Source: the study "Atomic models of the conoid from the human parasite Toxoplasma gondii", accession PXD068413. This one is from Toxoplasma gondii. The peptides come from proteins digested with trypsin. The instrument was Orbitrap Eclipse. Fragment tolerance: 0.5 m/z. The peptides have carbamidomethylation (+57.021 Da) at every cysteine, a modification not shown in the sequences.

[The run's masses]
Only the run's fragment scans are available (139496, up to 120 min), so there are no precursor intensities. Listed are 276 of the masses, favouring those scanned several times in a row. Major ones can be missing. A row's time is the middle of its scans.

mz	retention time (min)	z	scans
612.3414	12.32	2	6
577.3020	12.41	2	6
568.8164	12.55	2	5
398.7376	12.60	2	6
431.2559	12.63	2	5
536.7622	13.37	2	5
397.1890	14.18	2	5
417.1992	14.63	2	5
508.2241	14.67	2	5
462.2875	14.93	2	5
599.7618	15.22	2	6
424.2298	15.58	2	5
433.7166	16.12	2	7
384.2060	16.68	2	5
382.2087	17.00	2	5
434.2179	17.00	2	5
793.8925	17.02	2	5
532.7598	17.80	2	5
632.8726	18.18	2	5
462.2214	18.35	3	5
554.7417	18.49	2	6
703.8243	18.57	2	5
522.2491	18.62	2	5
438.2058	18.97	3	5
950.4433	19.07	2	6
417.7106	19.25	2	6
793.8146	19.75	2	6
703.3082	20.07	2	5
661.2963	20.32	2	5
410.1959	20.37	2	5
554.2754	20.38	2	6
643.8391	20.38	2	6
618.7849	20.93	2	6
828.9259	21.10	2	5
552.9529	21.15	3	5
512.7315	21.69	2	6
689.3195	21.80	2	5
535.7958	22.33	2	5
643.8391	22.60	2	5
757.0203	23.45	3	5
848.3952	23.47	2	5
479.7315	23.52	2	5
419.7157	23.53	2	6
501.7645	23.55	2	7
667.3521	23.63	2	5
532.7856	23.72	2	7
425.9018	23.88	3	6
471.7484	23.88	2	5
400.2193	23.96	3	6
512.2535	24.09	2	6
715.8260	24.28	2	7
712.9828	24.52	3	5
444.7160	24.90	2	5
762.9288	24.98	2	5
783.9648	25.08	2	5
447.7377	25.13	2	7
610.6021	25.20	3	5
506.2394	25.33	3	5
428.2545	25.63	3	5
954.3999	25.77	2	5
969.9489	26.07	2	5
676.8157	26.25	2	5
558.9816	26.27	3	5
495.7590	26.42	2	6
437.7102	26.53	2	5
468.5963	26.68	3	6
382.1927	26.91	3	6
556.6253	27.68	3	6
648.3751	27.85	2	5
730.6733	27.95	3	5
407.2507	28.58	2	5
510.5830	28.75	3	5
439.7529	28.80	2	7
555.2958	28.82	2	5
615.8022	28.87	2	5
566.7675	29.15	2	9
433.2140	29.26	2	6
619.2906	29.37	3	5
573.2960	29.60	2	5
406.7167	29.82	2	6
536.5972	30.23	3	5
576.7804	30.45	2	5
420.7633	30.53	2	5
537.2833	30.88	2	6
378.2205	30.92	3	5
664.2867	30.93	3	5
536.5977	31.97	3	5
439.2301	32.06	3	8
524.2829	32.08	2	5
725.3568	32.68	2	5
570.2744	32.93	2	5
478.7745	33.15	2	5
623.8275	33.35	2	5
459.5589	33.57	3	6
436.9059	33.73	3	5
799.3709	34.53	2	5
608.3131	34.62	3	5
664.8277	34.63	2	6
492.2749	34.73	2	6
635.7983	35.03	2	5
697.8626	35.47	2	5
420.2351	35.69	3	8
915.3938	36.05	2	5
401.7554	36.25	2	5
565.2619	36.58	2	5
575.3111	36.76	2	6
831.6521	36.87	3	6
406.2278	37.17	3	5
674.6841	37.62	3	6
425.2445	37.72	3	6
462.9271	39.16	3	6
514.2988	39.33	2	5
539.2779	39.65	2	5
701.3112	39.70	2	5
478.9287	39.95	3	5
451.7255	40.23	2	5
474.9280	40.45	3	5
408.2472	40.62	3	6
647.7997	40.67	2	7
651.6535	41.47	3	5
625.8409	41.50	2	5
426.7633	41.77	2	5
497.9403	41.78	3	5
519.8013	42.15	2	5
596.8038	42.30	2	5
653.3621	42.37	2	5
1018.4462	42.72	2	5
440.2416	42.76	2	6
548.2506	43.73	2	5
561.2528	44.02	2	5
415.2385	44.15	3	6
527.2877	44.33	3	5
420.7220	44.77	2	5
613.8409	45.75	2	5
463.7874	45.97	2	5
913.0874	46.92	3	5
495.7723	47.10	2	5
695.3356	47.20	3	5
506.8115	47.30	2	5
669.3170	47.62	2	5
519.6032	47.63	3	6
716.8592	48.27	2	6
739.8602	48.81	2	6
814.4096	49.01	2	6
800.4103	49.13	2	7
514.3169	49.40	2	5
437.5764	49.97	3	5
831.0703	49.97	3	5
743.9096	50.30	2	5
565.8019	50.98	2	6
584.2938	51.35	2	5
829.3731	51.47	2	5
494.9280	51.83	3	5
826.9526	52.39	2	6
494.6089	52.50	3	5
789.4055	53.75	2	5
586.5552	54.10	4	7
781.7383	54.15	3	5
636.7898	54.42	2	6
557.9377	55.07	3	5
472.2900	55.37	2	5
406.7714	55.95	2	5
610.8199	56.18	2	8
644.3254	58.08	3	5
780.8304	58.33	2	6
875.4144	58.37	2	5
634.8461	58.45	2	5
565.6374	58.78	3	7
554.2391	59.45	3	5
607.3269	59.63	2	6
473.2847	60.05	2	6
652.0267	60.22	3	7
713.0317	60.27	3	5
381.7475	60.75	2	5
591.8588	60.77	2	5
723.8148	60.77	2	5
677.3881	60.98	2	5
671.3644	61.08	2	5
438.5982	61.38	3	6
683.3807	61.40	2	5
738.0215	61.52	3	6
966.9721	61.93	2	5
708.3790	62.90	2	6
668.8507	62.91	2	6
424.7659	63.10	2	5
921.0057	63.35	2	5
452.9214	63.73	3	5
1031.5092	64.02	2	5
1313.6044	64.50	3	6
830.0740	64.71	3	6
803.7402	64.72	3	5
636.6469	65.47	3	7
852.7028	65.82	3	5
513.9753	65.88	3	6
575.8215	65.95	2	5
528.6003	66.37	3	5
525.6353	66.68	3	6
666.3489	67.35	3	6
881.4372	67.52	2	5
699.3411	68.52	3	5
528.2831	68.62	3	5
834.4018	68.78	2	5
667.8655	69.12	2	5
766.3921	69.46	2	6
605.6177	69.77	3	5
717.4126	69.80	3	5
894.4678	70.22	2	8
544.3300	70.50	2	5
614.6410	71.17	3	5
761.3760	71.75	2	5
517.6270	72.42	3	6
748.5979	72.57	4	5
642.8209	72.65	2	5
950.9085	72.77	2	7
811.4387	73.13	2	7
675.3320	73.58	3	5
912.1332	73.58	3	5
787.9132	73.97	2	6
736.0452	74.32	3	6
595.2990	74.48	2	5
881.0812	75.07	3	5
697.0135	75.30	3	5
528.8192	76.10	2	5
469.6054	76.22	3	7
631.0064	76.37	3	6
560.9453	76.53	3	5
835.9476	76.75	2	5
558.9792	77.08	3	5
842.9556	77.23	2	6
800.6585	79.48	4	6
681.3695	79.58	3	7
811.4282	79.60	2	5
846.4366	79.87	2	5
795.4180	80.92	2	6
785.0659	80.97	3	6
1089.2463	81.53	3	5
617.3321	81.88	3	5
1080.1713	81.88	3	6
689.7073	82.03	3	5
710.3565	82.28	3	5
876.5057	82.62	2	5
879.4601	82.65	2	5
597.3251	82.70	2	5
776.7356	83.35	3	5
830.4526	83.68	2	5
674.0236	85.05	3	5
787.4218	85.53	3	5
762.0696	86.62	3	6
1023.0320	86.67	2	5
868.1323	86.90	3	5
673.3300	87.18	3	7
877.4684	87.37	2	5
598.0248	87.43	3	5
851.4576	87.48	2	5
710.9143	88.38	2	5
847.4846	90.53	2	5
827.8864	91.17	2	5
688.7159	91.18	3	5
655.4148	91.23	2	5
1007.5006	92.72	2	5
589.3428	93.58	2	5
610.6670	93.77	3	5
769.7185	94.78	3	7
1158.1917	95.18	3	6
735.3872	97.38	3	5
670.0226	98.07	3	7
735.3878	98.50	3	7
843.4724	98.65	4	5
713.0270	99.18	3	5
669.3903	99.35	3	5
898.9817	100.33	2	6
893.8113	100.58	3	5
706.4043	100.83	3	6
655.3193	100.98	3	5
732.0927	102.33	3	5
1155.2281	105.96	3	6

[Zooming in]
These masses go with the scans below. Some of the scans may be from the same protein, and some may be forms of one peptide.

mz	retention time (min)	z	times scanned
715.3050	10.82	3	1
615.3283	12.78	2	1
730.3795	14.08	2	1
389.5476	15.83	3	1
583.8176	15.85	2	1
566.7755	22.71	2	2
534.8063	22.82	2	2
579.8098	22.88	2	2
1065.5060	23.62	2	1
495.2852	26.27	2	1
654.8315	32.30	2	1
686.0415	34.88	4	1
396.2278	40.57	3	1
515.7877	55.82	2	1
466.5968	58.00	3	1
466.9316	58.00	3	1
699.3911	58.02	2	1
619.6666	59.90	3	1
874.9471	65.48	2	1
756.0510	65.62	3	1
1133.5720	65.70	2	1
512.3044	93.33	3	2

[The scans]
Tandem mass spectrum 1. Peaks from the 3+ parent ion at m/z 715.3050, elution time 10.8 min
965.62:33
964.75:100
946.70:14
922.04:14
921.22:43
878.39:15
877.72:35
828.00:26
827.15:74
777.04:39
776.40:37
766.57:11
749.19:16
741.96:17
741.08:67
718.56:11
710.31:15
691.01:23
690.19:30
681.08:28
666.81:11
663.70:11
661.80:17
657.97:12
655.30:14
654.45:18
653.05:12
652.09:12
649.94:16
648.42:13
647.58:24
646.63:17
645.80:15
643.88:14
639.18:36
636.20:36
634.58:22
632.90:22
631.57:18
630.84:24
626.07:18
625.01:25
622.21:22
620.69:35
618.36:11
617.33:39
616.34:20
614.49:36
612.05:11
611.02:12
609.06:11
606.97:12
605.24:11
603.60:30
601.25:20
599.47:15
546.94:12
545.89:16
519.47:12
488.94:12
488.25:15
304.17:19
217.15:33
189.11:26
Fragment matches: [(545.89, "y10++"), (603.60, "y11++ +D"), (690.19, "y13++ +SS"), (741.08, "y14++ +T"), (776.40, "y15++ +A"), (827.15, "y16++ +T"), (877.72, "y17++ +T"), (614.49, "y18+++ +S"), (964.75, "y19++ +S"), (217.15, "b2 +SE"), (189.11, "a2"), (304.17, "y2 or b3"), (921.22, "y18++ or b19++")]
Best match: SESSTTATSSDDQGSGGREER
Estimated confidence: very high
From: Transmembrane protein (TGME49_241240, S8GFM4)

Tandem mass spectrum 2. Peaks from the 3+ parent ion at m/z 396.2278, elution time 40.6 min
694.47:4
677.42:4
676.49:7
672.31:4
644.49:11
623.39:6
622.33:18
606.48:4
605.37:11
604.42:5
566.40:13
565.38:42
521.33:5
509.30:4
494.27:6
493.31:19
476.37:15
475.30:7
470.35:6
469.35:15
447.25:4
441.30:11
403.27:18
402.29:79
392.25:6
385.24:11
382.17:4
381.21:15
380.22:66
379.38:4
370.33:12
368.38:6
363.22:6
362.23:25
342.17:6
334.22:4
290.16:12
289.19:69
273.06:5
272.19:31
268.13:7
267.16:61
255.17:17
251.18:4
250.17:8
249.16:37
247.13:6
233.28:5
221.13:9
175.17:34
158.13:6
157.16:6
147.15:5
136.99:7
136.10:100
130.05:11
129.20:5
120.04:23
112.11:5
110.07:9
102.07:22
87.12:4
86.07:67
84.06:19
Fragment matches: [(175.17, "y1 +R"), (272.19, "y2 +P"), (476.37, "y4 +GF"), (605.37, "y5 +E"), (136.10, "b3++ +RGG"), (370.33, "b4 +V"), (469.35, "b5 +V"), (157.16, "y1-H2O"), (158.13, "y1-NH3"), (255.17, "y2-NH3"), (402.29, "y3-NH3"), (694.47, "b7-NH3"), (129.20, "a1"), (86.07, "immonium L/I"), (120.04, "immonium F"), (403.27, "y3-NH3 M+1"), (470.35, "b5 M+1"), (606.48, "y5 M+1")]
Best match: RGGVVLEGFPR
Estimated confidence: very high
From: Adenylate kinase superfamily protein (TGME49_258640, S8F768)

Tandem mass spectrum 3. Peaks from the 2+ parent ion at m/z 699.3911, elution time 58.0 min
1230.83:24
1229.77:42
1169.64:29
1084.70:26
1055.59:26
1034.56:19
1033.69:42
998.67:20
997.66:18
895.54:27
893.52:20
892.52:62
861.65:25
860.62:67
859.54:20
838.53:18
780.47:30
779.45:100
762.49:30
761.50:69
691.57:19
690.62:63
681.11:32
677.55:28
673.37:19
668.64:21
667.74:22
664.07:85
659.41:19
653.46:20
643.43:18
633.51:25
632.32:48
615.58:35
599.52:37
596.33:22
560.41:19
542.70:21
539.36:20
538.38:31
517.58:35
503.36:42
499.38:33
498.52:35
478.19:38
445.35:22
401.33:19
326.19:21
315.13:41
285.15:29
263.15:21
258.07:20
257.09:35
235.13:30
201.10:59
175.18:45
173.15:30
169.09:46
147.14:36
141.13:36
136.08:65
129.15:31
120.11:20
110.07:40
Fragment matches: [(175.18, "y1 +R"), (761.50, "y7"), (860.62, "y8 +V"), (1084.70, "y10 +SH"), (599.52, "y11++ +L"), (201.10, "b2 +LS"), (538.38, "b5 +LSH"), (173.15, "a2"), (401.33, "b4 or y3"), (997.66, "y9 or b10"), (690.62, "precursor-H2O++"), (110.07, "immonium H"), (762.49, "y7 M+1"), (861.65, "y8 M+1")]
Best match: LSLSHVSTGDLLR
Estimated confidence: very high
From: Adenylate kinase superfamily protein (TGME49_258640, S8F768)

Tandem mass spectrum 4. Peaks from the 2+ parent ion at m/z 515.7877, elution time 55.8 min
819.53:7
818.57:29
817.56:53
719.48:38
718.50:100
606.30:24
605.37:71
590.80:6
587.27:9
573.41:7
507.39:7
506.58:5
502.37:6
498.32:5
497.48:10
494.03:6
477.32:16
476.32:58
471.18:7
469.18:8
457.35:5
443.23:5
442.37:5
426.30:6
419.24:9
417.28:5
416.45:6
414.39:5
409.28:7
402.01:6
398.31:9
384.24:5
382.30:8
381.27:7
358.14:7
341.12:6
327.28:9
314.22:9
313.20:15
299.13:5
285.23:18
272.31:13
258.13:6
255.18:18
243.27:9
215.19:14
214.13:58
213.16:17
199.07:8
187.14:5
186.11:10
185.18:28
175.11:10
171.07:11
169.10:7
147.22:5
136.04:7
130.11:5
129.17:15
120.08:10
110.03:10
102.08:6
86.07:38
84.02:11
Against scan 2, this peptide measures about 156.10 Da lighter. Recurring here: that scan's y1, y2, y4 and y5. Moved by the same mass: scan 2's b4 to 214.13 (b3 here), b5 to 313.20 (b4 here).
Fragment matches: [(175.11, "y1 +R"), (272.31, "y2 +P"), (419.24, "y3 +F"), (476.32, "y4 +G"), (605.37, "y5 +E"), (718.50, "y6 +L"), (817.56, "y7 +V"), (214.13, "b3 +GGV"), (313.20, "b4 +V"), (426.30, "b5 +L"), (255.18, "y2-NH3"), (285.23, "a4"), (398.31, "a5"), (86.07, "immonium L/I"), (120.08, "immonium F"), (477.32, "y4 M+1"), (606.30, "y5 M+1"), (719.48, "y6 M+1"), (818.57, "y7 M+1")]
Best match: GGVVLEGFPR
Estimated confidence: very high
From: Adenylate kinase superfamily protein (TGME49_258640, S8F768)

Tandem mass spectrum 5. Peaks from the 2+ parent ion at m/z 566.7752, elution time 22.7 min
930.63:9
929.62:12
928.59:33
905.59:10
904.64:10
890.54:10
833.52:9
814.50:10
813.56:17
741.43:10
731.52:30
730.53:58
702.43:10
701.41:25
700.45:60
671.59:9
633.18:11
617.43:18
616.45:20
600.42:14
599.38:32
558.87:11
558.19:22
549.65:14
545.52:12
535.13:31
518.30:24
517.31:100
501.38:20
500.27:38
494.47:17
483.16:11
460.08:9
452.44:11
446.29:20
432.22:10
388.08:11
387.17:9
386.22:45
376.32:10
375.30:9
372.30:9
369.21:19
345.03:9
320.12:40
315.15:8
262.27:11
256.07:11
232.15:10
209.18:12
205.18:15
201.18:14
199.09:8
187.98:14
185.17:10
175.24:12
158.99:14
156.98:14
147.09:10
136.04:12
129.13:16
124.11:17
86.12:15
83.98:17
Fragment matches: [(175.24, "y1 +R"), (232.15, "y2 +G"), (386.22, "y4 +PG"), (500.27, "y5 +N"), (599.38, "y6 +V"), (700.45, "y7 +T"), (813.56, "y8 +L"), (928.59, "y9 +D"), (205.18, "b2 +GM(+15.99)"), (320.12, "b3 +D"), (369.21, "y4-NH3"), (86.12, "immonium L/I"), (387.17, "y4 M+1"), (600.42, "y6 M+1"), (701.41, "y7 M+1"), (814.50, "y8 M+1"), (929.62, "y9 M+1")]
Best match: GM(+15.99)DLTVNPGGR
Estimated confidence: very high
From: Adenylate kinase superfamily protein (TGME49_258640, S8F768)

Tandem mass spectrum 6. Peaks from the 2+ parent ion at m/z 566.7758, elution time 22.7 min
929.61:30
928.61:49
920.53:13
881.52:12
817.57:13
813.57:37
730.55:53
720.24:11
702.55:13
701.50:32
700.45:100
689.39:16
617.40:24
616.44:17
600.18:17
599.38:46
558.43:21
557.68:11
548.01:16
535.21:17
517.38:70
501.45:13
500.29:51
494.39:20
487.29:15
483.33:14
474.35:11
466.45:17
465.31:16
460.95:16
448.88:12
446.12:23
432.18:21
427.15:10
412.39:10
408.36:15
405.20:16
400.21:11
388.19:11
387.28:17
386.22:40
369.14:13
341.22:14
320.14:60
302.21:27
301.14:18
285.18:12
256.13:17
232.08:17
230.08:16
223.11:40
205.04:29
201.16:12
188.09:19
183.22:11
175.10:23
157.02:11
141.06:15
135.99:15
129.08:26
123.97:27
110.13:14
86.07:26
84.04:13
The same precursor as scan 5 and at about the same time. The peaks in common include that scan's y1, y2, y4, y5, y6, y7, y8 and y9.
Fragment matches: [(175.10, "y1 +R"), (232.08, "y2 +G"), (386.22, "y4 +PG"), (500.29, "y5 +N"), (599.38, "y6 +V"), (700.45, "y7 +T"), (813.57, "y8 +L"), (928.61, "y9 +D"), (205.04, "b2 +GM(+15.99)"), (320.14, "b3 +D"), (302.21, "b3-H2O"), (405.20, "a4"), (557.68, "precursor-H2O++"), (86.07, "immonium L/I"), (501.45, "y5 M+1"), (701.50, "y7 M+1"), (929.61, "y9 M+1")]
Best match: GM(+15.99)DLTVNPGGR
Estimated confidence: very high
From: Adenylate kinase superfamily protein (TGME49_258640, S8F768)

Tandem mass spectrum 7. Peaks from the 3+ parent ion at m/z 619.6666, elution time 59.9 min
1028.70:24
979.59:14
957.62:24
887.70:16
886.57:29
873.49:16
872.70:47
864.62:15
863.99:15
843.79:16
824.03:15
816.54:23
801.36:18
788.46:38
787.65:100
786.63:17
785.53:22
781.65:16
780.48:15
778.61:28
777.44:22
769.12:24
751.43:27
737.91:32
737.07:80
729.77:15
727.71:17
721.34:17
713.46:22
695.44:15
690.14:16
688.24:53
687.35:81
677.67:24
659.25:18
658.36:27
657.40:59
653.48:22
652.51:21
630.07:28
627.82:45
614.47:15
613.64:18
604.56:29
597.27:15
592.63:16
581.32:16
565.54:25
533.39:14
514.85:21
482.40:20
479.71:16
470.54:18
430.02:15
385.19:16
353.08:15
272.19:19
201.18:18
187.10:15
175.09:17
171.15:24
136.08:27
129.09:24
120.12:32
Fragment matches: [(175.09, "y1 +R"), (657.40, "y5"), (785.53, "y6 +K"), (886.57, "y7 +T"), (957.62, "y8 +A"), (1028.70, "y9 +A"), (514.85, "y9++"), (565.54, "y10++ +T"), (630.07, "y11++ +E"), (687.35, "y12++ +D"), (737.07, "y13++ +V"), (787.65, "y14++ +T"), (872.70, "y16++ +GI"), (171.15, "b2 +LG"), (658.36, "y5 M+1"), (887.70, "y7 M+1")]
Best match: LGITVDETAATKPWQAR
Estimated confidence: very high
From: Transmembrane protein (TGME49_241240, S8GFM4)

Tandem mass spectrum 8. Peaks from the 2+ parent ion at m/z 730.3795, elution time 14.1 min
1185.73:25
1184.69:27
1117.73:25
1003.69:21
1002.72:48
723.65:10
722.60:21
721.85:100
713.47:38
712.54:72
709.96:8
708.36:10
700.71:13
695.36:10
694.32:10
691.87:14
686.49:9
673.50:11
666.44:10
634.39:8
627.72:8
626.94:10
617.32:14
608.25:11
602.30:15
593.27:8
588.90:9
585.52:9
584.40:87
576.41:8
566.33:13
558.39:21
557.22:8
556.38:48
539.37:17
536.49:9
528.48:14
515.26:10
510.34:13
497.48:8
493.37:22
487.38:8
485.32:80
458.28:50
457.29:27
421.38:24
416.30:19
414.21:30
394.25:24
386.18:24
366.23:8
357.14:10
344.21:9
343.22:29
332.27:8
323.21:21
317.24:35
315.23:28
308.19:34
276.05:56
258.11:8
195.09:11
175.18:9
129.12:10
Fragment matches: [(175.18, "y1 +R"), (276.05, "y2 +T"), (1002.72, "y8"), (1117.73, "y9 +D"), (343.22, "b3 +RAD"), (458.28, "b4 +D"), (528.48, "b9++"), (1184.69, "b10 +E"), (258.11, "y2-H2O"), (129.12, "a1"), (315.23, "a3"), (558.39, "a5"), (721.85, "precursor-H2O++"), (1003.69, "y8 M+1"), (1185.73, "b10 M+1")]
Best match: RADDKQEVLETR
Estimated confidence: very high
From: Adenylate kinase superfamily protein (TGME49_258640, S8F768)

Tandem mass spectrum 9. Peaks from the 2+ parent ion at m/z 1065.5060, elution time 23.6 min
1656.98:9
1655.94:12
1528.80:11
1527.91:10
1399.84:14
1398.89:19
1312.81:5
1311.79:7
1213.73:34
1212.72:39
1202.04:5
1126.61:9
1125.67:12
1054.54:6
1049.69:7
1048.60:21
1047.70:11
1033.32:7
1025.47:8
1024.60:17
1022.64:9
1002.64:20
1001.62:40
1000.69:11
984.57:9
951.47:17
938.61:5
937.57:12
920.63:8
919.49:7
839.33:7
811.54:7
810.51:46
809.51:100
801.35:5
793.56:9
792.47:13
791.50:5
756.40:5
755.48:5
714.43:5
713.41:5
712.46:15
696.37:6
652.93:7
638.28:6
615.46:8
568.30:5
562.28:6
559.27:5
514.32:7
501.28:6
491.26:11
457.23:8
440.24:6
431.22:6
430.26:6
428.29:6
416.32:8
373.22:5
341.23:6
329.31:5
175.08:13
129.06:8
Fragment matches: [(175.08, "y1 +R"), (373.22, "y3 +PT"), (430.26, "y4 +G"), (501.28, "y5 +A"), (615.46, "y7 +GG"), (712.46, "y8 +P"), (809.51, "y9 +P"), (937.57, "y10 +Q"), (1024.60, "y11 +S"), (1125.67, "y12 +T"), (1212.72, "y13 +S"), (1311.79, "y14 +V"), (1398.89, "y15 +S"), (1527.91, "y16 +E"), (1655.94, "y18 +GA"), (792.47, "y9-NH3"), (919.49, "y10-H2O"), (920.63, "y10-NH3"), (755.48, "y16-H2O++"), (329.31, "b4-H2O"), (457.23, "b5-H2O"), (514.32, "b6-H2O"), (714.43, "b8-H2O"), (801.35, "b9-H2O"), (713.41, "y8 M+1"), (810.51, "y9 M+1"), (938.61, "y10 M+1"), (1025.47, "y11 M+1"), (1126.61, "y12 M+1"), (1213.73, "y13 M+1"), (1312.81, "y14 M+1"), (1399.84, "y15 M+1"), (1528.80, "y16 M+1"), (1656.98, "y18 M+1")]
Best match: TASSQGAESVSTSQPPGGAGPTR
Estimated confidence: very high
From: Transmembrane protein (TGME49_241240, S8GFM4)

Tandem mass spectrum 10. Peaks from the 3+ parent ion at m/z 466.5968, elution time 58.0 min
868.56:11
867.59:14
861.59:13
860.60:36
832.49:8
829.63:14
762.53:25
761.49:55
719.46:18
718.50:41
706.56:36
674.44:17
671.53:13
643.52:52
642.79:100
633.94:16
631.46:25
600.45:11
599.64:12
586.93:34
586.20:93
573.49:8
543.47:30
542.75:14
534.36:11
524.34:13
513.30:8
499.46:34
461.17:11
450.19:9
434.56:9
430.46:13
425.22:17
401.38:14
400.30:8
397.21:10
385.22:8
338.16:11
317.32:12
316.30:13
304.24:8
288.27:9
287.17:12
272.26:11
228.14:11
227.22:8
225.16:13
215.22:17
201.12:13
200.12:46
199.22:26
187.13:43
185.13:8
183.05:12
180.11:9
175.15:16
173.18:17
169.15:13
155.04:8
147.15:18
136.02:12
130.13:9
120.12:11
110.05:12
Same neutral mass as scan 3, at another charge and at about the same time. Recurring here: that scan's y1, y7, y8 and y11++.
Fragment matches: [(175.15, "y1 +R"), (573.49, "y5"), (674.44, "y6 +T"), (761.49, "y7 +S"), (860.60, "y8 +V"), (542.75, "y10++ +SH"), (599.64, "y11++ +L"), (642.79, "y12++ +S"), (173.18, "a2"), (401.38, "y3 or b4"), (499.46, "y9++ or b10++"), (110.05, "immonium H"), (762.53, "y7 M+1"), (861.59, "y8 M+1")]
Best match: LSLSHVSTGDLLR
Estimated confidence: very high
From: Adenylate kinase superfamily protein (TGME49_258640, S8F768)

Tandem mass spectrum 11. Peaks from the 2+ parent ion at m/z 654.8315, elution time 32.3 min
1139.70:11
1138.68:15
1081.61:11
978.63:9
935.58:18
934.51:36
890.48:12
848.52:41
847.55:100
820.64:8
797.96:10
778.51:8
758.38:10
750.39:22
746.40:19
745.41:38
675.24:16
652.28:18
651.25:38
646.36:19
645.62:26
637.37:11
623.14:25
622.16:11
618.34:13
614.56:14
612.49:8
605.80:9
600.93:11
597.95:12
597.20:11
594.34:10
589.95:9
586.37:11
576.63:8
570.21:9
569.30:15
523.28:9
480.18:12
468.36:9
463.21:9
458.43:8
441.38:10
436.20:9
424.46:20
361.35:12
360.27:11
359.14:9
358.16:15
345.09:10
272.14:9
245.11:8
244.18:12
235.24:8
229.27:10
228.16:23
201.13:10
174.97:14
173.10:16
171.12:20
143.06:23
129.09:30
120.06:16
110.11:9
Fragment matches: [(174.97, "y1 +R"), (436.20, "y4 +SSS"), (523.28, "y5 +S"), (594.34, "y6 +A"), (651.25, "y7 +G"), (750.39, "y8 +V"), (847.55, "y9 +P"), (424.46, "y9++"), (934.51, "y10 +S"), (1081.61, "y11 +F"), (1138.68, "y12 +G"), (171.12, "b2 +AV"), (228.16, "b3 +G"), (244.18, "y2-H2O"), (143.06, "a2"), (120.06, "immonium F"), (652.28, "y7 M+1"), (848.52, "y9 M+1"), (935.58, "y10 M+1"), (1139.70, "y12 M+1")]
Best match: AVGFSPVGASSSSR
Estimated confidence: very high
From: Transcription initiation factor TFIID complex subunit TAF6 (TAF6, S8GV22)

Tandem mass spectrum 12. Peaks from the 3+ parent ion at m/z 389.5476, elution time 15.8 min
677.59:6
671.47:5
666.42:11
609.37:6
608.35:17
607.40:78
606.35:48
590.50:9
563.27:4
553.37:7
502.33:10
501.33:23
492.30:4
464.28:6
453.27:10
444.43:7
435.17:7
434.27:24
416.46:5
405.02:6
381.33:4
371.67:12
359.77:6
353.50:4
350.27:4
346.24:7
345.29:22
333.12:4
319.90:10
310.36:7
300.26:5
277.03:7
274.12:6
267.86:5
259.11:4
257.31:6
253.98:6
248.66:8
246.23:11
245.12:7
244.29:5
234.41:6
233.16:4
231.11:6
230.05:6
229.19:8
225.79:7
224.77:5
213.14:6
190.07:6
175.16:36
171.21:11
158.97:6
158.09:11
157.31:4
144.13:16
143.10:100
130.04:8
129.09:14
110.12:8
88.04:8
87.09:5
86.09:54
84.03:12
Fragment matches: [(175.16, "y1 +R"), (246.23, "y2 +A"), (345.29, "y3 +V"), (444.43, "y4 +V"), (501.33, "y5 +G"), (671.47, "y7 +GL"), (244.29, "b2 +DK"), (553.37, "b5 +DHG"), (666.42, "b6 +L"), (158.09, "y1-NH3"), (229.19, "y2-NH3"), (88.04, "a1 or y1++"), (86.09, "immonium L/I"), (110.12, "immonium H"), (502.33, "y5 M+1")]
Best match: DKDHGLGVVAR
Estimated confidence: very high
From: WD domain, G-beta repeat-containing protein (TGME49_294250, A0A125YFJ0)

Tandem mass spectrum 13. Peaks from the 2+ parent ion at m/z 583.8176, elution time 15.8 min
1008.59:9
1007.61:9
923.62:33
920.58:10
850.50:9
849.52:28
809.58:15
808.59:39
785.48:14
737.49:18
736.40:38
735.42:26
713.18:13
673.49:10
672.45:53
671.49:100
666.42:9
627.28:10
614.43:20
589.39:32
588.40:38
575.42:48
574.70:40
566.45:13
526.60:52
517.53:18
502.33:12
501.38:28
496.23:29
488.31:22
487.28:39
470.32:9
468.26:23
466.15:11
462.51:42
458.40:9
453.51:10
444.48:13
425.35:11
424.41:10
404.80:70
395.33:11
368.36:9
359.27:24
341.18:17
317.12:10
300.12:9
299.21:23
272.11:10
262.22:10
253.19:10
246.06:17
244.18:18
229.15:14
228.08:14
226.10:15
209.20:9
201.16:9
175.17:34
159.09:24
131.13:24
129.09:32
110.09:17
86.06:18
The same neutral mass as scan 12, at another charge and at about the same time. Shared peaks include that scan's b2, b6, y1, y4, y5 and y7.
Fragment matches: [(175.17, "y1 +R"), (444.48, "y4 +VVA"), (501.38, "y5 +G"), (614.43, "y6 +L"), (671.49, "y7 +G"), (808.59, "y8 +H"), (404.80, "y8++"), (923.62, "y9 +D"), (462.51, "y9++"), (526.60, "y10++ +K"), (244.18, "b2 +DK"), (359.27, "b3 +D"), (496.23, "b4 +H"), (666.42, "b6 +GL"), (226.10, "b2-H2O"), (341.18, "b3-H2O"), (468.26, "a4"), (574.70, "precursor-H2O++"), (86.06, "immonium L/I"), (110.09, "immonium H"), (502.33, "y5 M+1"), (672.45, "y7 M+1"), (809.58, "y8 M+1")]
Best match: DKDHGLGVVAR
Estimated confidence: very high
From: WD domain, G-beta repeat-containing protein (TGME49_294250, A0A125YFJ0)

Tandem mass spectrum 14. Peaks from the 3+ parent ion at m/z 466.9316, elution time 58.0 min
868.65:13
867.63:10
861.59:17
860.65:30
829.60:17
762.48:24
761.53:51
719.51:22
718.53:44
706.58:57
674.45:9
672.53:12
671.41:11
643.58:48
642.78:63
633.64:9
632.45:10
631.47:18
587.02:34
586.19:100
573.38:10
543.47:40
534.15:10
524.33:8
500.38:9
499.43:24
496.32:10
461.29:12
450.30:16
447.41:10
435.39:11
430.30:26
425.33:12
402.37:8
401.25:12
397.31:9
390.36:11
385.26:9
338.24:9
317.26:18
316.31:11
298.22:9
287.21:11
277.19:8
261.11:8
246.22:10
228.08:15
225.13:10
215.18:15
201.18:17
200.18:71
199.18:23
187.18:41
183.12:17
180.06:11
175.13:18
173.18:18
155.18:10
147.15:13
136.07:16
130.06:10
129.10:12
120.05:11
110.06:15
Fragment matches: [(175.13, "y1 +R"), (573.38, "y5"), (674.45, "y6 +T"), (761.53, "y7 +S"), (860.65, "y8 +V"), (642.78, "y12++"), (183.12, "b2-H2O"), (173.18, "a2"), (401.25, "b4 or y3"), (110.06, "immonium H"), (762.48, "y7 M+1"), (861.59, "y8 M+1")]
Best match: LSLSHVSTGDLLR as its M+1 isotope
Estimated confidence: very high
From: Adenylate kinase superfamily protein (TGME49_258640, S8F768)

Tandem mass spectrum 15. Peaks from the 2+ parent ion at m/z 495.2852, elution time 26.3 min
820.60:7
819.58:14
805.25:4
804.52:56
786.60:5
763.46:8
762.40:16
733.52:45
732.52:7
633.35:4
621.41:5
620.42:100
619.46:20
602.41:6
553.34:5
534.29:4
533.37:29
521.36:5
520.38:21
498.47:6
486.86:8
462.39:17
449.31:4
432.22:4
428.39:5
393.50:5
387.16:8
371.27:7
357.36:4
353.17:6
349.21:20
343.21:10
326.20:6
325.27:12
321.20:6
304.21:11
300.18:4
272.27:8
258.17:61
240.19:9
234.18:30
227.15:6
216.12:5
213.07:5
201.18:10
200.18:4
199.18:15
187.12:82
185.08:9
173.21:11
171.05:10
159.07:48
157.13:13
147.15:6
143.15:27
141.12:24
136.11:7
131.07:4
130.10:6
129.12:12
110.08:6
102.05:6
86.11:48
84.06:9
Fragment matches: [(147.15, "y1 +K"), (234.18, "y2 +S"), (321.20, "y3 +S"), (449.31, "y4 +Q"), (520.38, "y5 +A"), (619.46, "y6 +V"), (732.52, "y7 +L"), (819.58, "y8 +S"), (171.05, "b2 +GL"), (258.17, "b3 +S"), (371.27, "b4 +L"), (129.12, "y1-H2O"), (216.12, "y2-H2O"), (304.21, "y3-NH3"), (432.22, "y4-NH3"), (602.41, "y6-NH3"), (240.19, "b3-H2O"), (143.15, "a2"), (343.21, "a4"), (86.11, "immonium L/I"), (521.36, "y5 M+1"), (820.60, "y8 M+1")]
Best match: GLSLVAQSSK
Estimated confidence: very high
From: WD domain, G-beta repeat-containing protein (TGME49_294250, A0A125YFJ0)

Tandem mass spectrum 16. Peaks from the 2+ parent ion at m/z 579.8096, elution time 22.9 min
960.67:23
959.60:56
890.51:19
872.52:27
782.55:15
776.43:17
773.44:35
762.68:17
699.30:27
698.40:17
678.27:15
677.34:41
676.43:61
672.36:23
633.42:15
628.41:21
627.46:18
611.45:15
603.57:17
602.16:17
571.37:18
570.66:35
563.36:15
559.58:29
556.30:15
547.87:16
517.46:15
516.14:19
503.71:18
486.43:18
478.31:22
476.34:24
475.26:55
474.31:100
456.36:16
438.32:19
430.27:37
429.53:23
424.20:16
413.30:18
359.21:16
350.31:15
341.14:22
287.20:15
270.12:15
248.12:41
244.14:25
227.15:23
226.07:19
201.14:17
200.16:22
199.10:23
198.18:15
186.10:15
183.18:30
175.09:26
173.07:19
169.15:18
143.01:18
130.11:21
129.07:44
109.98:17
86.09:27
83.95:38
Fragment matches: [(175.09, "y1 +R"), (430.27, "y4 +PSA"), (672.36, "y6 +LE"), (773.44, "y7 +T"), (872.52, "y8 +V"), (959.60, "y9 +S"), (200.16, "b2 +AQ"), (287.20, "b3 +S"), (183.18, "b2-NH3"), (270.12, "b3-NH3"), (570.66, "precursor-H2O++"), (86.09, "immonium L/I"), (960.67, "y9 M+1")]
Best match: AQSVTLEPSAR
Estimated confidence: very high
From: Adenylate kinase superfamily protein (TGME49_258640, S8F768)

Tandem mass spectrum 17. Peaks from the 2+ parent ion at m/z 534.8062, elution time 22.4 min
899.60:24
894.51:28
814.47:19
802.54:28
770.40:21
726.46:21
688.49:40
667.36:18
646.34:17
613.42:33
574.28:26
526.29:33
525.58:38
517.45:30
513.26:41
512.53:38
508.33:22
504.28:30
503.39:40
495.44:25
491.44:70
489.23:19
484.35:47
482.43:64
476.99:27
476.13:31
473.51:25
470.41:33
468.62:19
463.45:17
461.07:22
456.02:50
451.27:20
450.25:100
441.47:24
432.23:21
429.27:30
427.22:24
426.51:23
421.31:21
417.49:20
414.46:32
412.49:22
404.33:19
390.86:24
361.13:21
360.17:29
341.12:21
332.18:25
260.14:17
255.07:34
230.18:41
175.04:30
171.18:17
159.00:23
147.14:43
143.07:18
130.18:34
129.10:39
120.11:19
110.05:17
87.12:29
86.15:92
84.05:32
Fragment matches: [(147.14, "y1 +K"), (476.13, "y4 +SIE"), (613.42, "y5 +H"), (726.46, "y6 +L"), (456.02, "y8++ +AL"), (484.35, "y9++ +G"), (159.00, "b2 +TG"), (230.18, "b3 +A"), (129.10, "y1-H2O"), (525.58, "precursor-H2O++"), (86.15, "immonium L/I"), (110.05, "immonium H")]
Best match: TGALLHSIEK
Estimated confidence: very high
From: WD domain, G-beta repeat-containing protein (TGME49_294250, A0A125YFJ0)

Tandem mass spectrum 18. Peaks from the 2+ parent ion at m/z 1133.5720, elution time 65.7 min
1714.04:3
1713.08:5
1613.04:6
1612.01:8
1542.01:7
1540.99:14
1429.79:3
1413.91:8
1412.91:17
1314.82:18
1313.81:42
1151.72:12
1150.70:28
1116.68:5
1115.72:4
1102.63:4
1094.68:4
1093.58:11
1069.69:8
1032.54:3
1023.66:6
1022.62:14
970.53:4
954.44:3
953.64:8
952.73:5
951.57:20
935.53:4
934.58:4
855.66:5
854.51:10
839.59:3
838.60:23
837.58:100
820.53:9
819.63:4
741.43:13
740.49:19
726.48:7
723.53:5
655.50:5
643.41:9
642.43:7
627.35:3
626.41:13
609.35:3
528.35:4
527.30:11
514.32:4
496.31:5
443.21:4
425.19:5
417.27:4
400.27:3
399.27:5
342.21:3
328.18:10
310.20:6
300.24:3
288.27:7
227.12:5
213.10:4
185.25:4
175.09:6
Fragment matches: [(175.09, "y1 +R"), (288.27, "y2 +I"), (417.27, "y3 +E"), (643.41, "y5 +PE"), (740.49, "y6 +P"), (837.58, "y7 +P"), (951.57, "y8 +N"), (1022.62, "y9 +A"), (1093.58, "y10 +A"), (1150.70, "y11 +G"), (1313.81, "y12 +Y"), (1412.91, "y13 +V"), (1540.99, "y14 +Q"), (1612.01, "y15 +A"), (1713.08, "y16 +T"), (328.18, "b3 +LVD"), (655.50, "b6 +PET"), (726.48, "b7 +A"), (854.51, "b8 +Q"), (953.64, "b9 +V"), (1116.68, "b10 +Y"), (1429.79, "b14"), (399.27, "y3-H2O"), (626.41, "y5-NH3"), (723.53, "y6-NH3"), (819.63, "y7-H2O"), (820.53, "y7-NH3"), (934.58, "y8-NH3"), (310.20, "b3-H2O"), (185.25, "a2"), (300.24, "a3"), (838.60, "y7 M+1"), (855.66, "b8 M+1"), (952.73, "y8 M+1"), (954.44, "b9 M+1"), (1023.66, "y9 M+1"), (1094.68, "y10 M+1"), (1151.72, "y11 M+1"), (1314.82, "y12 M+1"), (1413.91, "y13 M+1"), (1542.01, "y14 M+1"), (1613.04, "y15 M+1"), (1714.04, "y16 M+1")]
Best match: LVDPETAQVYGAANPPPEEIR
Estimated confidence: very high
From: Adenylate kinase superfamily protein (TGME49_258640, S8F768)

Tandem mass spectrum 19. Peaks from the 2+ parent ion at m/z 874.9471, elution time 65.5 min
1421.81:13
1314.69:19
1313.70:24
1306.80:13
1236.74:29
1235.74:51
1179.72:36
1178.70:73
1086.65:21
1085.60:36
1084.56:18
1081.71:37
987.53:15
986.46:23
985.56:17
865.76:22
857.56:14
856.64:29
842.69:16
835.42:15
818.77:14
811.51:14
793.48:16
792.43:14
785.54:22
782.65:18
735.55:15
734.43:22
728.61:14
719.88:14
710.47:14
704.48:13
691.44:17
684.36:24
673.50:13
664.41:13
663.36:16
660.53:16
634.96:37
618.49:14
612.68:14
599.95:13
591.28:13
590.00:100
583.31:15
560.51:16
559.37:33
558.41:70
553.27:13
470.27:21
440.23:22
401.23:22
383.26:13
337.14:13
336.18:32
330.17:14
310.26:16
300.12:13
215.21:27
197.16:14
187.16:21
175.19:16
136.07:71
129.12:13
Fragment matches: [(310.26, "y2 +YK"), (470.27, "y3 +C"), (583.31, "y4 +L"), (684.36, "y5 +T"), (785.54, "y6 +T"), (856.64, "y7 +A"), (1081.71, "y9 +PQ"), (1178.70, "y10 +P"), (590.00, "y10++"), (1235.74, "y11 +G"), (618.49, "y11++"), (1306.80, "y12 +A"), (1421.81, "y13 +D"), (818.77, "y15++ +TL"), (215.21, "b2 +LT"), (129.12, "y1-H2O"), (197.16, "b2-H2O"), (187.16, "a2"), (136.07, "immonium Y"), (857.56, "y7 M+1"), (1179.72, "y10 M+1"), (1236.74, "y11 M+1")]
Best match: LTLDAGPPQATTLCYK
Estimated confidence: very high
From: SAG-related sequence SRS13 (SRS13, S8F856)

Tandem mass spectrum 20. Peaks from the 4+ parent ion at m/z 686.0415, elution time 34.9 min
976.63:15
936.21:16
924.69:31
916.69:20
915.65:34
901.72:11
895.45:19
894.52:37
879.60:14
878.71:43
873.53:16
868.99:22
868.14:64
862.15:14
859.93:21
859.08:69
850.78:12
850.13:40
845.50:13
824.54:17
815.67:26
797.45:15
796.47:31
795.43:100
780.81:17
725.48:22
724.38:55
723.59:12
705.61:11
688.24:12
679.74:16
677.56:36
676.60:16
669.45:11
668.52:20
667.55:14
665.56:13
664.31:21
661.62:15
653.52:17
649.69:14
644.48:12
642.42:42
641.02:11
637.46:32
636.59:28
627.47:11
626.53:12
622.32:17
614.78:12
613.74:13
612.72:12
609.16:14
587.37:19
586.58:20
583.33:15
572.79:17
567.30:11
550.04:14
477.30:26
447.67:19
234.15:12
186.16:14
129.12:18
Fragment matches: [(234.15, "y2 +SK"), (477.30, "y5 +GAD"), (637.46, "y6 +C"), (724.38, "y7 +S"), (795.43, "y8 +A"), (894.52, "y9 +V"), (850.13, "y24+++"), (636.59, "b11++"), (723.59, "b13++ +SS"), (780.81, "b14++ +D"), (824.54, "b15++ +S"), (868.14, "b16++ +S"), (924.69, "b17++ +L"), (859.08, "b16-H2O++"), (915.65, "b17-H2O++"), (725.48, "y7 M+1"), (796.47, "y8 M+1"), (895.45, "y9 M+1")]
Best match: GHEGDIKDCCVSSDSSLVASCGADSK
Estimated confidence: very high
From: WD domain, G-beta repeat-containing protein (TGME49_294250, A0A125YFJ0)

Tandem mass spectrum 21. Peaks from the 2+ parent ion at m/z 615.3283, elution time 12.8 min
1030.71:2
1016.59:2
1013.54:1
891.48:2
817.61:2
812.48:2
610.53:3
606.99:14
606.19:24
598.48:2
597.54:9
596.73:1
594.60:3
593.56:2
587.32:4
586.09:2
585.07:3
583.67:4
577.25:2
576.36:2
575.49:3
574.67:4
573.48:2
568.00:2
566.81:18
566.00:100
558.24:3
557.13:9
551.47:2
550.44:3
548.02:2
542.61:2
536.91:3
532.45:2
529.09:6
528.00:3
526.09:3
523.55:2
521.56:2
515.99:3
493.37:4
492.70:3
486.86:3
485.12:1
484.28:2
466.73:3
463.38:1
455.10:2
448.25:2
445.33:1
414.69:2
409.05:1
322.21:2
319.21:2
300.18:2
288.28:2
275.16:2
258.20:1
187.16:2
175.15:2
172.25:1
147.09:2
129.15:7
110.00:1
Fragment matches: -
Best match: none found

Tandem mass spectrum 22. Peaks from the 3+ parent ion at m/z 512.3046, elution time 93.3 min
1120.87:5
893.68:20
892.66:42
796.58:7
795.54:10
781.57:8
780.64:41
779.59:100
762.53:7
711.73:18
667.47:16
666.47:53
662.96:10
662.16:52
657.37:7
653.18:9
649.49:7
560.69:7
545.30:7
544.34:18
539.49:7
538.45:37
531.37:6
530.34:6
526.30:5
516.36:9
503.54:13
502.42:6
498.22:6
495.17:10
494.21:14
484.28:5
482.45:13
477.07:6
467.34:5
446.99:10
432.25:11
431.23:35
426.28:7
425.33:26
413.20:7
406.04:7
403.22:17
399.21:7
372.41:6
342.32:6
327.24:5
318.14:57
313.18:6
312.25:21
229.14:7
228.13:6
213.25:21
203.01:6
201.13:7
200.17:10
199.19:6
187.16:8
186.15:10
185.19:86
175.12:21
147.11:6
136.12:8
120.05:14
Fragment matches: [(175.12, "y1 +R"), (312.25, "y2 +H"), (425.33, "y3 +L"), (538.45, "y4 +L"), (666.47, "y5 +Q"), (779.59, "y6 +L"), (892.66, "y7 +I"), (446.99, "y7++"), (503.54, "y8++ +L"), (1120.87, "y9 +D"), (662.16, "y11++ +SD"), (711.73, "y12++ +V"), (213.25, "b2 +LV"), (530.34, "b5 +SDD"), (649.49, "y5-NH3"), (762.53, "y6-NH3"), (653.18, "y11-H2O++"), (185.19, "a2"), (539.49, "y4 M+1"), (667.47, "y5 M+1"), (780.64, "y6 M+1"), (893.68, "y7 M+1")]
Best match: LVSDDLILQLLHR
Estimated confidence: very high
From: Adenylate kinase superfamily protein (TGME49_258640, S8F768)

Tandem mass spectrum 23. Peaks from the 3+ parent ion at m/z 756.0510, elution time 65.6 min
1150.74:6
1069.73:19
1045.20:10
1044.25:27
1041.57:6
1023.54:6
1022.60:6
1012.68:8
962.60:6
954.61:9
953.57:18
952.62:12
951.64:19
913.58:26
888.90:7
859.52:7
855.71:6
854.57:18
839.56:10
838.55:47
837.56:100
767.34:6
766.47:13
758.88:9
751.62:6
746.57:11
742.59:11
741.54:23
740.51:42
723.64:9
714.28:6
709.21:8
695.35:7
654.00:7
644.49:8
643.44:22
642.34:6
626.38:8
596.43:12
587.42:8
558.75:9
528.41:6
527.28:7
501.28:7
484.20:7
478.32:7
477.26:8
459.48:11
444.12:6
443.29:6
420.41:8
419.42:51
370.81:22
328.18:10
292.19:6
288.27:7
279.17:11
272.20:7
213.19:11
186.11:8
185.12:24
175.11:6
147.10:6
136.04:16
The same neutral mass as scan 18, at another charge and at about the same time. Recurring here: scan 18's y1, y2, y5, y6, y7, y8, y9 and y11.
Fragment matches: [(175.11, "y1 +R"), (288.27, "y2 +I"), (643.44, "y5 +PEE"), (740.51, "y6 +P"), (370.81, "y6++"), (837.56, "y7 +P"), (419.42, "y7++"), (951.64, "y8 +N"), (1022.60, "y9 +A"), (1150.74, "y11 +GA"), (213.19, "b2 +LV"), (854.57, "b8"), (953.57, "b9 +V"), (558.75, "b10++ +Y"), (587.42, "b11++ +G"), (626.38, "y5-NH3"), (328.18, "b3 or b6++"), (136.04, "immonium Y"), (644.49, "y5 M+1"), (741.54, "y6 M+1"), (838.55, "y7 M+1"), (855.71, "b8 M+1"), (952.62, "y8 M+1"), (954.61, "b9 M+1")]
Best match: LVDPETAQVYGAANPPPEEIR
Estimated confidence: very high
From: Adenylate kinase superfamily protein (TGME49_258640, S8F768)

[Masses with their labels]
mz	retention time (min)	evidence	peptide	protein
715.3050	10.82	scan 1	SESSTTATSSDDQGSGGREER	Transmembrane protein (S8GFM4)
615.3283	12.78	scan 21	unlabelled	-
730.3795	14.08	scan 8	RADDKQEVLETR	Adenylate kinase superfamily protein (S8F768)
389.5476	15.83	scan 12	DKDHGLGVVAR	WD domain, G-beta repeat-containing protein (A0A125YFJ0)
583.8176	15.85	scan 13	DKDHGLGVVAR	WD domain, G-beta repeat-containing protein (A0A125YFJ0)
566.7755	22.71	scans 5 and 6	GM(+15.99)DLTVNPGGR	Adenylate kinase superfamily protein (S8F768)
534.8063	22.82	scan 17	TGALLHSIEK	WD domain, G-beta repeat-containing protein (A0A125YFJ0)
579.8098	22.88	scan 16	AQSVTLEPSAR	Adenylate kinase superfamily protein (S8F768)
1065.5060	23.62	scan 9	TASSQGAESVSTSQPPGGAGPTR	Transmembrane protein (S8GFM4)
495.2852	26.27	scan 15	GLSLVAQSSK	WD domain, G-beta repeat-containing protein (A0A125YFJ0)
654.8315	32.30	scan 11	AVGFSPVGASSSSR	TAF6
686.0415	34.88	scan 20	GHEGDIKDCCVSSDSSLVASCGADSK	WD domain, G-beta repeat-containing protein (A0A125YFJ0)
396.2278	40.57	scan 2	RGGVVLEGFPR	Adenylate kinase superfamily protein (S8F768)
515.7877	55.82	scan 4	GGVVLEGFPR	Adenylate kinase superfamily protein (S8F768)
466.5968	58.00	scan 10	LSLSHVSTGDLLR	Adenylate kinase superfamily protein (S8F768)
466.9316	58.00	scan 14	LSLSHVSTGDLLR as its M+1 isotope	Adenylate kinase superfamily protein (S8F768)
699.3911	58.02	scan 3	LSLSHVSTGDLLR	Adenylate kinase superfamily protein (S8F768)
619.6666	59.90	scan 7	LGITVDETAATKPWQAR	Transmembrane protein (S8GFM4)
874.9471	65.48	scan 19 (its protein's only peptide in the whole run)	LTLDAGPPQATTLCYK	SRS13 (rests on one peptide)
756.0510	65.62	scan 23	LVDPETAQVYGAANPPPEEIR	Adenylate kinase superfamily protein (S8F768)
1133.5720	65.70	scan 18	LVDPETAQVYGAANPPPEEIR	Adenylate kinase superfamily protein (S8F768)
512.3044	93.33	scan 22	LVSDDLILQLLHR	Adenylate kinase superfamily protein (S8F768)

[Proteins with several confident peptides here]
- Scans 1, 7 and 9: 3 peptides of Transmembrane protein (TGME49_241240, S8GFM4). These scans cover residues 207-229, 351-367 and 572-592 of its 706 residues.
- Scans 2, 3, 4, 5, 6, 8, 10, 14, 16, 18, 22 and 23: 8 peptides of Adenylate kinase superfamily protein (TGME49_258640, S8F768). These scans cover residues 293-305, 349-361, 374-384, 420-440, 446-457, 476-486 and 499-509 of its 569 residues.
- Scans 12, 13, 15, 17 and 20: 4 peptides of WD domain, G-beta repeat-containing protein (TGME49_294250, A0A125YFJ0). These scans cover residues 89-99, 169-194, 202-211 and 346-355 of its 518 residues.